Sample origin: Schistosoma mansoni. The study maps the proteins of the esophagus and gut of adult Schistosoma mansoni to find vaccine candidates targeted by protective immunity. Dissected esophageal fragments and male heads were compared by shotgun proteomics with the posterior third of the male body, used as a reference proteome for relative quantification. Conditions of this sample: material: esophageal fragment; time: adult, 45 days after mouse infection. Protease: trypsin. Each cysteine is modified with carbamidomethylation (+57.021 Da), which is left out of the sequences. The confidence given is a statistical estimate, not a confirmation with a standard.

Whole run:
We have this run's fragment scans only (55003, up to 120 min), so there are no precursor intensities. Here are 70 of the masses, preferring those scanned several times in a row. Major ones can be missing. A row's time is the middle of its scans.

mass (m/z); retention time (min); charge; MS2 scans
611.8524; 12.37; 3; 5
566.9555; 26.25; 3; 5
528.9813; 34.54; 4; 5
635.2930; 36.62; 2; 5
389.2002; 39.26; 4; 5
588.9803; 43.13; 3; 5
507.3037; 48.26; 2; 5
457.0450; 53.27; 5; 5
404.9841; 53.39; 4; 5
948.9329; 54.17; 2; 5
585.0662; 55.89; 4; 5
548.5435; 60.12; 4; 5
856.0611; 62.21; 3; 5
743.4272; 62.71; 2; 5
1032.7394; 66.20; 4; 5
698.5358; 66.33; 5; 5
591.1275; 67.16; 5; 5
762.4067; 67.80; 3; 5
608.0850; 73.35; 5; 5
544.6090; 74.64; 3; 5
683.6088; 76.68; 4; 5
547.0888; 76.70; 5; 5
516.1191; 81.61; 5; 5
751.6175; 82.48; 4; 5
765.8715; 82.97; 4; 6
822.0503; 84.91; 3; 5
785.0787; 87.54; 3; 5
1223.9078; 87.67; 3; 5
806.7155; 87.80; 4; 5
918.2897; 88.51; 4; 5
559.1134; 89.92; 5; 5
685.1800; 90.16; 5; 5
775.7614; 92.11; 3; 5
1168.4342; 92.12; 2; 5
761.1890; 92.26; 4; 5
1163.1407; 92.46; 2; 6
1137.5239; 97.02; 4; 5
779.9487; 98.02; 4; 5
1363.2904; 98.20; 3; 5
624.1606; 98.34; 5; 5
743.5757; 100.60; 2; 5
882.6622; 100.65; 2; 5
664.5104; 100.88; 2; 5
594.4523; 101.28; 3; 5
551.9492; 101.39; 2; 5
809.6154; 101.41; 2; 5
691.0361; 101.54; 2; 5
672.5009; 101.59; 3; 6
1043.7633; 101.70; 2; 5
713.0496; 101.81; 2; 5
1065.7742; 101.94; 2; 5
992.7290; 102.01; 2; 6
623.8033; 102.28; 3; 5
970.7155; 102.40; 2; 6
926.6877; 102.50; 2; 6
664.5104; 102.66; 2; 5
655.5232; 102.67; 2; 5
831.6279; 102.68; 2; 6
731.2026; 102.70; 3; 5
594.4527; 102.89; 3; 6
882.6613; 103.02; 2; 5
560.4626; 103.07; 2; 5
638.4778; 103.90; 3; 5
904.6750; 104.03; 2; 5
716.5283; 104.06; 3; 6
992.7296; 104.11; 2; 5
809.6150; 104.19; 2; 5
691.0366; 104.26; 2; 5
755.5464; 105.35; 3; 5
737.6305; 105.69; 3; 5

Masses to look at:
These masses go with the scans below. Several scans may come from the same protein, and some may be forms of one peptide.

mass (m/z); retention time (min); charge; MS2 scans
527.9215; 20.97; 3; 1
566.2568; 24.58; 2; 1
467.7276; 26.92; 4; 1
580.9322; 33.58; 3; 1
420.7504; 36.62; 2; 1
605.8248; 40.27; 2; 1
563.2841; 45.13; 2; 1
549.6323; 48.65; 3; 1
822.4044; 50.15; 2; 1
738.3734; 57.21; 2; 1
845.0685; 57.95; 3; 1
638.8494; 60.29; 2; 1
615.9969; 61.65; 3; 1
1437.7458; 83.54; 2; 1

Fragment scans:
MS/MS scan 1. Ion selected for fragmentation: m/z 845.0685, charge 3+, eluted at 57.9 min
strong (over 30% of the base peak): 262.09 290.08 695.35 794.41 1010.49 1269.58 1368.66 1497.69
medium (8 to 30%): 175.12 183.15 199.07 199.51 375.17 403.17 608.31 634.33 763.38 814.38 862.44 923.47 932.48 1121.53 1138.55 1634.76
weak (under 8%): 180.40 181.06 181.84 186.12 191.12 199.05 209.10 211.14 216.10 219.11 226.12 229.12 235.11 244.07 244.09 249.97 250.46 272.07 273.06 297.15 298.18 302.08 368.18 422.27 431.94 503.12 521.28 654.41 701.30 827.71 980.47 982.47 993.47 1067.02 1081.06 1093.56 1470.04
Potential peptides:
  CEIPLSQAHEVMQSEVSSFQAR | 99%
Source protein: Protein FAM136A (G4LVF8)
Annotated peaks:
175.12	y(1)
521.28	y(4)
608.31	y(5)
695.35	y(6)
794.41	y(7)
923.47	y(8)
1010.49	y(9)
1138.55	y(10)
1269.58	y(11)
1368.66	y(12)
1497.69	y(13)
1634.76	y(14)
290.08	b(2)
403.17	b(3)
1121.53	y(10)-NH3
272.07	b(2)-H2O
262.09	a(2)
375.17	a(3)
183.15	int(IP-CO)
209.10	int(AH)
211.14	int(IP)
216.10	int(SQ)
229.12	int(EV)
235.11	int(SF)
298.18	int(PLS)
634.33	int(PLSQAH)

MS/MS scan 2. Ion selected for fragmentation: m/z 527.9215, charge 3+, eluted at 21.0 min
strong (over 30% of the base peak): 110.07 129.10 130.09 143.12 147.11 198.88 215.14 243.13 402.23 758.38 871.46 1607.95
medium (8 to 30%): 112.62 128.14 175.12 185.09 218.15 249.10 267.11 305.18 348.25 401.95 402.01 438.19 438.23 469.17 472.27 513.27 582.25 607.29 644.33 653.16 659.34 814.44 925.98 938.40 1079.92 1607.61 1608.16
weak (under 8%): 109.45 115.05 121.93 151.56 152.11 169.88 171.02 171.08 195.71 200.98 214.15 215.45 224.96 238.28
Potential peptides:
  LESDEHLNNQPSAK | 99%
Source protein: histidine--tRNA ligase (A0A3Q0KDC5)
Annotated peaks:
147.11	y(1)
218.15	y(2)
305.18	y(3)
402.23	y(4)
644.33	y(6)
758.38	y(7)
871.46	y(8)
243.13	b(2)
129.10	y(1)-H2O
130.09	y(1)-NH3
513.27	y(5)-NH3
582.25	b(10)-NH3^2
215.14	a(2)
185.09	int(PS)
249.10	int(EH-H2O)
267.11	int(EH)
469.17	int(SDEH)
110.07	immonium H

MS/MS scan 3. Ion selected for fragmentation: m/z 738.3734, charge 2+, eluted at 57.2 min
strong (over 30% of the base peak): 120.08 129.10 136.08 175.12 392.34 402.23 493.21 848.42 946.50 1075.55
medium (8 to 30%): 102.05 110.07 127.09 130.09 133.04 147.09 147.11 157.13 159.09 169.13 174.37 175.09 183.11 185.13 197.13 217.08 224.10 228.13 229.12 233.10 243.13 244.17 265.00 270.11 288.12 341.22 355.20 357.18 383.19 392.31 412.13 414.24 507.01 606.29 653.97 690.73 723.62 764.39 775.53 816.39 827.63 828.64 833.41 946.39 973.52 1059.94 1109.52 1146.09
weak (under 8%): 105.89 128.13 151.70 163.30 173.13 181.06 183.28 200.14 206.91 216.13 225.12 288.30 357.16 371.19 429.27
Potential peptides:
  ESAIELNLLCGEK | 99%
Source protein: Fumarate hydratase (Smp_158240, A0A3Q0KQY7)
Annotated peaks:
147.11	y(1)
493.21	y(4)
606.29	y(5)
833.41	y(7)
946.50	y(8)
1075.55	y(9)
217.08	b(2)
288.12	b(3)
129.10	y(1)-H2O
130.09	y(1)-NH3
816.39	y(7)-NH3
270.11	b(3)-H2O
383.19	b(4)-H2O
102.05	a(1)
341.22	int(LNL)
357.18	int(ELN)
133.04	immonium C(cam)

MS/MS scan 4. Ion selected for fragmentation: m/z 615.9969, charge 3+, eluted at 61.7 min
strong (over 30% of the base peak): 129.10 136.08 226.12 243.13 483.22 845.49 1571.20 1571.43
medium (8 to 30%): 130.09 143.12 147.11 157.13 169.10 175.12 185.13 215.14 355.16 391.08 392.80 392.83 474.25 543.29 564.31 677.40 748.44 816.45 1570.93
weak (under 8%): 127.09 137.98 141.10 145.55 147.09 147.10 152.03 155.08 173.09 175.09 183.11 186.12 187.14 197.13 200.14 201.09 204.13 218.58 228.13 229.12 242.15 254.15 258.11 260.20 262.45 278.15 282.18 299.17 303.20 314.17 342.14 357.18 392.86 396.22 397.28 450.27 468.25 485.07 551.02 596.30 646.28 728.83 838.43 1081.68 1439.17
Potential peptides:
  IEIPQEQYPAINFVGK | 99%
Source protein: Gap associated protein-related (G4VQQ6)
Annotated peaks:
147.11	y(1)
204.13	y(2)
303.20	y(3)
450.27	y(4)
564.31	y(5)
677.40	y(6)
748.44	y(7)
845.49	y(8)
243.13	b(2)
838.43	b(7)
129.10	y(1)-H2O
130.09	y(1)-NH3
186.12	y(2)-H2O
215.14	a(2)
282.18	int(PAI)
299.17	int(AIN)
355.16	int(PQE)
396.22	int(PAIN)
468.25	int(EIPQ)
483.22	int(PQEQ)
543.29	int(PAINF)
646.28	int(PQEQY)
136.08	immonium Y

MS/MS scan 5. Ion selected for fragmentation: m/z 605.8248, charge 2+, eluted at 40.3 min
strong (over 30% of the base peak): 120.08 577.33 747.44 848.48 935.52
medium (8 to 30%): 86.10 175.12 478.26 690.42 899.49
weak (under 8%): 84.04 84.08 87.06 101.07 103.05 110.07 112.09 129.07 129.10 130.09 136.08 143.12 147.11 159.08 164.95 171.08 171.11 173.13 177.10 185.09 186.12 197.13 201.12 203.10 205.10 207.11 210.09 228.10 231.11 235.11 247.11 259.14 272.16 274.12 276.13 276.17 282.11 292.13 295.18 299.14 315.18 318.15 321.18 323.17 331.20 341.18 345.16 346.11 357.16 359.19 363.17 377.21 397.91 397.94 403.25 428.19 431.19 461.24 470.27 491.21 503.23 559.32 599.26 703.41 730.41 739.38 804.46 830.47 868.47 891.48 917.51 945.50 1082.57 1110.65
Potential peptides:
  AGFSTGIVTTTR | 99%
Source protein: alkaline phosphatase (AP, D7R925)
Annotated peaks:
175.12	y(1)
276.17	y(2)
377.21	y(3)
478.26	y(4)
577.33	y(5)
690.42	y(6)
747.44	y(7)
848.48	y(8)
935.52	y(9)
129.07	b(2)
276.13	b(3)
363.17	b(4)
259.14	y(2)-NH3
461.24	y(4)-NH3
559.32	y(5)-H2O
730.41	y(7)-NH3
830.47	y(8)-H2O
917.51	y(9)-H2O
345.16	b(4)-H2O
503.23	b(6)-H2O
101.07	a(2)
143.12	int(GI-CO)
159.08	int(TG)
171.11	int(GI)
173.13	int(VT-CO)
177.10	int(GF-CO)
185.09	int(TT-H2O)
201.12	int(VT)
203.10	int(TT)
205.10	int(GF)
207.11	int(FS-CO)
235.11	int(FS)
272.16	int(TGI)
274.12	int(GFS-H2O)
292.13	int(GFS)
359.19	int(STGI)
86.10	immonium L/I
112.09	immonium R-NH3
120.08	immonium F

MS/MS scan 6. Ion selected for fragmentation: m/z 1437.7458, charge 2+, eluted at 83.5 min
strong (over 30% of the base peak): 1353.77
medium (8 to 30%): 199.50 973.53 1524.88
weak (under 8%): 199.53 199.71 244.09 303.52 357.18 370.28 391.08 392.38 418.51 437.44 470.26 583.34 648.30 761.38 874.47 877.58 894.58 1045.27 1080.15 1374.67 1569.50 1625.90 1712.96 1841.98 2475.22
Potential peptides:
  LLDQLQYCESTGIPLAVVLGESELAR | 60%
Source protein: histidine--tRNA ligase (A0A3Q0KDC5), if the peptide is right
Annotated peaks:
761.38	y(7)
973.53	y(9)
1353.77	y(13)
470.26	b(4)
583.34	b(5)
874.47	b(7)
244.09	int(DQ)
357.18	int(LDQ)

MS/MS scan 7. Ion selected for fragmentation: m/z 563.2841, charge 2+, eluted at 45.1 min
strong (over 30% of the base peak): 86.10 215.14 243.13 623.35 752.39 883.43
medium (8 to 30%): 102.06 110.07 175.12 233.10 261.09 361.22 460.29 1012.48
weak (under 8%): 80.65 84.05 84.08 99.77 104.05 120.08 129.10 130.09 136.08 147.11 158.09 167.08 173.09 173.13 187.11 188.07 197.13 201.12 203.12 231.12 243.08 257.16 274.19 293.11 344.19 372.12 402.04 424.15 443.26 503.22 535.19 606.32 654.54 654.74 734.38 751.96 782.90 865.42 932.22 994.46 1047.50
Potential peptides:
  LEMEYVSVR | 99%
Source protein: Putative copii-coated vesicle membrane protein P24 (G4VE02)
Annotated peaks:
175.12	y(1)
274.19	y(2)
361.22	y(3)
460.29	y(4)
623.35	y(5)
752.39	y(6)
883.43	y(7)
1012.48	y(8)
243.13	b(2)
503.22	b(4)
158.09	y(1)-NH3
257.16	y(2)-NH3
344.19	y(3)-NH3
443.26	y(4)-NH3
606.32	y(5)-NH3
734.38	y(6)-H2O
865.42	y(7)-H2O
994.46	y(8)-H2O
215.14	a(2)
187.11	int(VS)
233.10	int(EM-CO)
243.08	int(EM-H2O)
261.09	int(EM)
293.11	int(EY)
424.15	int(MEY)
84.05	immonium E-H2O
86.10	immonium L/I
102.06	immonium E
104.05	immonium M
136.08	immonium Y

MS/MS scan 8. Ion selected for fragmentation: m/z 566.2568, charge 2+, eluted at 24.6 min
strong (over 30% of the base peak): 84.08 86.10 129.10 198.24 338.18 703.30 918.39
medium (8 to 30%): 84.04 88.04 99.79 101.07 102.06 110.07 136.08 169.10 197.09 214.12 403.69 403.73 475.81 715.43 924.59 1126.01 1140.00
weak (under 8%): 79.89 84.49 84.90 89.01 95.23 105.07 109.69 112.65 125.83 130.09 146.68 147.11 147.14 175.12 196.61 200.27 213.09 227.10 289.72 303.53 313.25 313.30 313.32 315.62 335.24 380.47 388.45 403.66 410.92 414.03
Potential peptides:
  VNSQSYDYR | 98%
Source protein: Glycosylphosphatidylinositol anchor attachment 1 protein (A0A5K4FGA5)
Annotated peaks:
175.12	y(1)
338.18	y(2)
703.30	y(5)
918.39	y(7)
214.12	b(2)
197.09	b(2)-NH3
84.04	immonium Q-NH3
88.04	immonium D
101.07	immonium Q
136.08	immonium Y

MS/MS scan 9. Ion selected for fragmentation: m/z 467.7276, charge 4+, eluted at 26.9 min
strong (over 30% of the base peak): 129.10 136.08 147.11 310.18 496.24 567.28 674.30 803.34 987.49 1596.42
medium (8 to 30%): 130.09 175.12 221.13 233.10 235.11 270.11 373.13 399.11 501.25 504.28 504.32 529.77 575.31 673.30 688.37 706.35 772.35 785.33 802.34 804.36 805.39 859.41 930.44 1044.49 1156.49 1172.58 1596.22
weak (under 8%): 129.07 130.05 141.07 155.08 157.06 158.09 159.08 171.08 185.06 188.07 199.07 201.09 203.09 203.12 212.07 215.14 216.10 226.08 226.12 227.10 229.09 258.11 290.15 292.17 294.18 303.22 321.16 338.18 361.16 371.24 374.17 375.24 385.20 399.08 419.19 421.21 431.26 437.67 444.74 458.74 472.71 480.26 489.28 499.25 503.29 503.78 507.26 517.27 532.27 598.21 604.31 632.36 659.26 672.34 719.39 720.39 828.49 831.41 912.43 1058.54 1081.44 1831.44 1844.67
Potential peptides:
  KSNGRPEFAANEAGEYK | 98%
Source protein: Putative copii-coated vesicle membrane protein P24 (G4VE02)
Annotated peaks:
147.11	y(1)
310.18	y(2)
496.24	y(4)
567.28	y(5)
385.20	b(7)^2
458.74	b(8)^2
987.49	b(9)
1058.54	b(10)
529.77	b(10)^2
1172.58	b(11)
129.10	y(1)-H2O
130.09	y(1)-NH3
292.17	y(2)-H2O
421.21	y(3)-H2O
258.11	int(EAG)
290.15	int(FAA)
374.17	int(PEF)
136.08	immonium Y
Likely interfering peptide: NNMAESLR, charge 2, m/z 467.72; its peaks: y(1) 175.12, b(2) 229.09, y(3) 375.24, y(4) 504.28, y(5) 575.31, y(6) 706.35

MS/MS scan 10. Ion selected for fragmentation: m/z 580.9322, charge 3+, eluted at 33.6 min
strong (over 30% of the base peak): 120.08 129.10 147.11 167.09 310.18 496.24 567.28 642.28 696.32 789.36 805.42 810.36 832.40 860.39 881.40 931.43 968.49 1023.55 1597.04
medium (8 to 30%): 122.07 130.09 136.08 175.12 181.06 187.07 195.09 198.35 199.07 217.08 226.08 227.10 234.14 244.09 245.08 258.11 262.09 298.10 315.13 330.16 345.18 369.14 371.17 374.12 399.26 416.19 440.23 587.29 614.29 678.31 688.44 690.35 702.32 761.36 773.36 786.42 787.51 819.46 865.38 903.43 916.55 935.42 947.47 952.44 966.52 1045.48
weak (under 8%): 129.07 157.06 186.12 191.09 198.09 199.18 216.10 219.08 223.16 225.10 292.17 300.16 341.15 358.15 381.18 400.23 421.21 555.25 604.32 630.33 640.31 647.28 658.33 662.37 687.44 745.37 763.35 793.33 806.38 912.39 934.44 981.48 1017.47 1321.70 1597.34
Against scan 9, this peptide measures about 127.11 Da lighter. Recurring here: scan 9's y(1), y(2), y(4) and y(5). Moved by the same mass: scan 9's b(9) to 860.39 (b(8) here), b(10) to 931.43 (b(9) here), b(11) to 1045.48 (b(10) here).
Potential peptides:
  SN(+0.98)GRPEFAANEAGEYK | 95%
Source protein: Putative copii-coated vesicle membrane protein P24 (G4VE02)
Annotated peaks:
147.11	y(1)
310.18	y(2)
496.24	y(4)
567.28	y(5)
696.32	y(6)
810.36	y(7)
881.40	y(8)
952.44	y(9)
416.19	b(4)
642.28	b(6)
789.36	b(7)
860.39	b(8)
931.43	b(9)
1045.48	b(10)
129.10	y(1)-H2O
130.09	y(1)-NH3
292.17	y(2)-H2O
421.21	y(3)-H2O
678.31	y(6)-H2O
793.33	y(7)-NH3
935.42	y(9)-NH3
761.36	y(14)-NH3^2
614.29	a(6)
832.40	a(8)
903.43	a(9)
1017.47	a(10)
129.07	int(AG)
187.07	int(GE)
216.10	int(NE-CO)
226.08	int(NE-H2O)
227.10	int(PE)
244.09	int(NE)
258.11	int(EAG)
315.13	int(ANE)
440.23	int(GRPE)
120.08	immonium F
136.08	immonium Y

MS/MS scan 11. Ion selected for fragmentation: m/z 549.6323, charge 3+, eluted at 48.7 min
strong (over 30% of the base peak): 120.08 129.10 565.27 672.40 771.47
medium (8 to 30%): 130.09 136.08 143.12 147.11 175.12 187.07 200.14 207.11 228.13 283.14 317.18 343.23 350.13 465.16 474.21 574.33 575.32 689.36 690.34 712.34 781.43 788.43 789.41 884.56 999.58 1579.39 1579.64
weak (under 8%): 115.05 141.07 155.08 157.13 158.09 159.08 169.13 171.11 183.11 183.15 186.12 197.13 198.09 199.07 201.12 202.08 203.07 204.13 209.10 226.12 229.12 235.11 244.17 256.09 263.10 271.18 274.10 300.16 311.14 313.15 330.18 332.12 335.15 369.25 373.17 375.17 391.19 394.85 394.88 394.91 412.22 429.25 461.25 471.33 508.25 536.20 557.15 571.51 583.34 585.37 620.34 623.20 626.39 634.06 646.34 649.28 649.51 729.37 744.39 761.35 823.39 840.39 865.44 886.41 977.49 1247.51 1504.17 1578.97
Potential peptides:
  GGIADSFDLVSNKPVK | 99%
Source protein: Gap associated protein-related (G4VQQ6)
Annotated peaks:
147.11	y(1)
343.23	y(3)
471.33	y(4)
585.37	y(5)
672.40	y(6)
771.47	y(7)
884.56	y(8)
999.58	y(9)
115.05	b(2)
228.13	b(3)
129.10	y(1)-H2O
130.09	y(1)-NH3
200.14	a(3)
256.09	int(ADS-H2O)
274.10	int(ADS)
300.16	int(IAD)
330.18	int(SNK)
332.12	int(DSF-H2O)
350.13	int(DSF)
429.25	int(VSNK)
465.16	int(DSFD)
120.08	immonium F
Likely interfering peptide: FYVDIAGTGR, charge 2, m/z 549.78; its peaks: y(1) 175.12, b(2) 311.14, y(5) 461.25, y(6) 574.33, y(7) 689.36, y(8) 788.43

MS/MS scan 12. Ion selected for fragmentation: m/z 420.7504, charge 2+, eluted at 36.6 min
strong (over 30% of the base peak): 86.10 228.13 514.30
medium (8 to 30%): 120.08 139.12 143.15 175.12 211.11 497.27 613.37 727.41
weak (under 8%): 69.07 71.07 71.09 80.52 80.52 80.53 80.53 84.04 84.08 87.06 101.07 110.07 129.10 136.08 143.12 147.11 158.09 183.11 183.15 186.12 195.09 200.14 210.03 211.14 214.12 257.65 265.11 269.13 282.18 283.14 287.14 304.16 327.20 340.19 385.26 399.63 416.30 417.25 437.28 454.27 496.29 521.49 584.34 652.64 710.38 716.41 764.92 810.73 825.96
Potential peptides:
  INVPLER | 99%
Source protein: Fumarate hydratase (Smp_158240, A0A3Q0KQY7)
Annotated peaks:
175.12	y(1)
304.16	y(2)
417.25	y(3)
514.30	y(4)
257.65	y(4)^2
613.37	y(5)
727.41	y(6)
228.13	b(2)
327.20	b(3)
158.09	y(1)-NH3
287.14	y(2)-NH3
496.29	y(4)-H2O
497.27	y(4)-NH3
710.38	y(6)-NH3
211.11	b(2)-NH3
200.14	a(2)
183.15	int(PL-CO)
186.12	int(NV-CO)
211.14	int(PL)
214.12	int(NV)
340.19	int(PLE)
84.04	immonium E-H2O
86.10	immonium L/I
87.06	immonium N

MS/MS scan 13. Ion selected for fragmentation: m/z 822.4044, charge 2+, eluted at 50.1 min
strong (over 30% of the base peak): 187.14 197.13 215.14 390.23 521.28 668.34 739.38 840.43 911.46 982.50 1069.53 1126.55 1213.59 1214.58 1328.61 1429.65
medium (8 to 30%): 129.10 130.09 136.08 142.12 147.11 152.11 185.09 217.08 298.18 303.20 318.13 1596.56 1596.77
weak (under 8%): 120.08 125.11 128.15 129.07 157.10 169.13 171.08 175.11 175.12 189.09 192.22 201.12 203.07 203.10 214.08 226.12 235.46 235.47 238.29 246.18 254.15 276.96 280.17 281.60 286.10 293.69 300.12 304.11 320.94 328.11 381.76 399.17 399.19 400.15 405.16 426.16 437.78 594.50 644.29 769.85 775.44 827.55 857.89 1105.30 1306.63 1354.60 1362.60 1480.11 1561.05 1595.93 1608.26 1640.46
Potential peptides:
  LTTDSGSAATAFMSGVK | 99%
Source protein: alkaline phosphatase (AP, D7R925)
Annotated peaks:
147.11	y(1)
246.18	y(2)
303.20	y(3)
390.23	y(4)
521.28	y(5)
668.34	y(6)
739.38	y(7)
840.43	y(8)
911.46	y(9)
982.50	y(10)
1069.53	y(11)
1126.55	y(12)
1213.59	y(13)
1328.61	y(14)
1429.65	y(15)
215.14	b(2)
129.10	y(1)-H2O
130.09	y(1)-NH3
197.13	b(2)-H2O
298.18	b(3)-H2O
644.29	b(7)-H2O
187.14	a(2)
157.10	int(GV)
175.11	int(TT-CO)
185.09	int(TT-H2O)
189.09	int(TD-CO)
203.07	int(DS)
203.10	int(TT)
217.08	int(TD)
286.10	int(TDS-H2O)
300.12	int(TTD-H2O)
304.11	int(TDS)
318.13	int(TTD)
405.16	int(TTDS)
120.08	immonium F

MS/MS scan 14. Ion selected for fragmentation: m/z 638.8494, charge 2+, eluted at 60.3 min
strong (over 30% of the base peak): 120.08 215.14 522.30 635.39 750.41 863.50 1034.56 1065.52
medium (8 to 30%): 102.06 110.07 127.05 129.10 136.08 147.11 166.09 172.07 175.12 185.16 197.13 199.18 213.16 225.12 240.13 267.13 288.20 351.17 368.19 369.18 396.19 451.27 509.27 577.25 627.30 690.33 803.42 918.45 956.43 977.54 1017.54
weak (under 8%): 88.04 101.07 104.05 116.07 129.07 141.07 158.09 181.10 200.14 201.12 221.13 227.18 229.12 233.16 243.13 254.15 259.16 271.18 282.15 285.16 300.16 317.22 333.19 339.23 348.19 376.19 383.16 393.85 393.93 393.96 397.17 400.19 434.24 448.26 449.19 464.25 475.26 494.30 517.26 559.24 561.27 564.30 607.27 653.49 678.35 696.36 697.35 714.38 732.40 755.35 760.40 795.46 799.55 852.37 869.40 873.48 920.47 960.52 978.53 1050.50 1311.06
Potential peptides:
  ELGNLDIAYLR | 99%
Source protein: Protein FAM136A (G4LVF8)
Annotated peaks:
175.12	y(1)
288.20	y(2)
451.27	y(3)
522.30	y(4)
635.39	y(5)
750.41	y(6)
863.50	y(7)
977.54	y(8)
1034.56	y(9)
243.13	b(2)
300.16	b(3)
158.09	y(1)-NH3
271.18	y(2)-NH3
434.24	y(3)-NH3
732.40	y(6)-H2O
960.52	y(8)-NH3
1017.54	y(9)-NH3
225.12	b(2)-H2O
282.15	b(3)-H2O
396.19	b(4)-H2O
397.17	b(4)-NH3
509.27	b(5)-H2O
102.06	a(1)
215.14	a(2)
172.07	int(GN)
201.12	int(LD-CO)
229.12	int(LD)
285.16	int(LGN)
348.19	int(IAY)
400.19	int(GNLD)
88.04	immonium D
136.08	immonium Y

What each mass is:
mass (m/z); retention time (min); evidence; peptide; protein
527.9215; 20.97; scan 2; LESDEHLNNQPSAK; histidine--tRNA ligase (A0A3Q0KDC5)
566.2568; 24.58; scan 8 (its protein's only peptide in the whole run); VNSQSYDYR; Glycosylphosphatidylinositol anchor attachment 1 protein (A0A5K4FGA5) (rests on one peptide)
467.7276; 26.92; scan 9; KSNGRPEFAANEAGEYK; Putative copii-coated vesicle membrane protein P24 (G4VE02)
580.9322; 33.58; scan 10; SN(+0.98)GRPEFAANEAGEYK; Putative copii-coated vesicle membrane protein P24 (G4VE02)
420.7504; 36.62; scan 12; INVPLER; Smp_158240
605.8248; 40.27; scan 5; AGFSTGIVTTTR; alkaline phosphatase (D7R925)
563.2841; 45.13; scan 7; LEMEYVSVR; Putative copii-coated vesicle membrane protein P24 (G4VE02)
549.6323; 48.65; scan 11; GGIADSFDLVSNKPVK; Gap associated protein-related (G4VQQ6)
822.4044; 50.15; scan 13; LTTDSGSAATAFMSGVK; alkaline phosphatase (D7R925)
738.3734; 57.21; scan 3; ESAIELNLLCGEK; Smp_158240
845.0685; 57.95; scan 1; CEIPLSQAHEVMQSEVSSFQAR; Protein FAM136A (G4LVF8)
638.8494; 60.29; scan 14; ELGNLDIAYLR; Protein FAM136A (G4LVF8)
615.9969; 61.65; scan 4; IEIPQEQYPAINFVGK; Gap associated protein-related (G4VQQ6)
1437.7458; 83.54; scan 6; LLDQLQYCESTGIPLAVVLGESELAR (uncertain); histidine--tRNA ligase (A0A3Q0KDC5), if the peptide is right

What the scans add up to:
- Scans 1 and 14: 2 peptides of Protein FAM136A (G4LVF8). These scans cover residues 26-36 and 67-88 of its 159 residues.
- Scans 3 and 12: 2 peptides of Fumarate hydratase (Smp_158240, A0A3Q0KQY7). These scans cover residues 19-25 and 459-471 of its 488 residues.
- Scans 4 and 11: 2 peptides of Gap associated protein-related (G4VQQ6). These scans cover residues 45-60 and 65-80 of its 313 residues.
- Scans 5 and 13: 2 peptides of alkaline phosphatase (AP, D7R925). These scans cover residues 119-135 and 171-182 of its 536 residues.
- Scans 7, 9 and 10: 3 peptides of Putative copii-coated vesicle membrane protein P24 (G4VE02). These scans cover residues 72-88 and 143-151 of its 198 residues.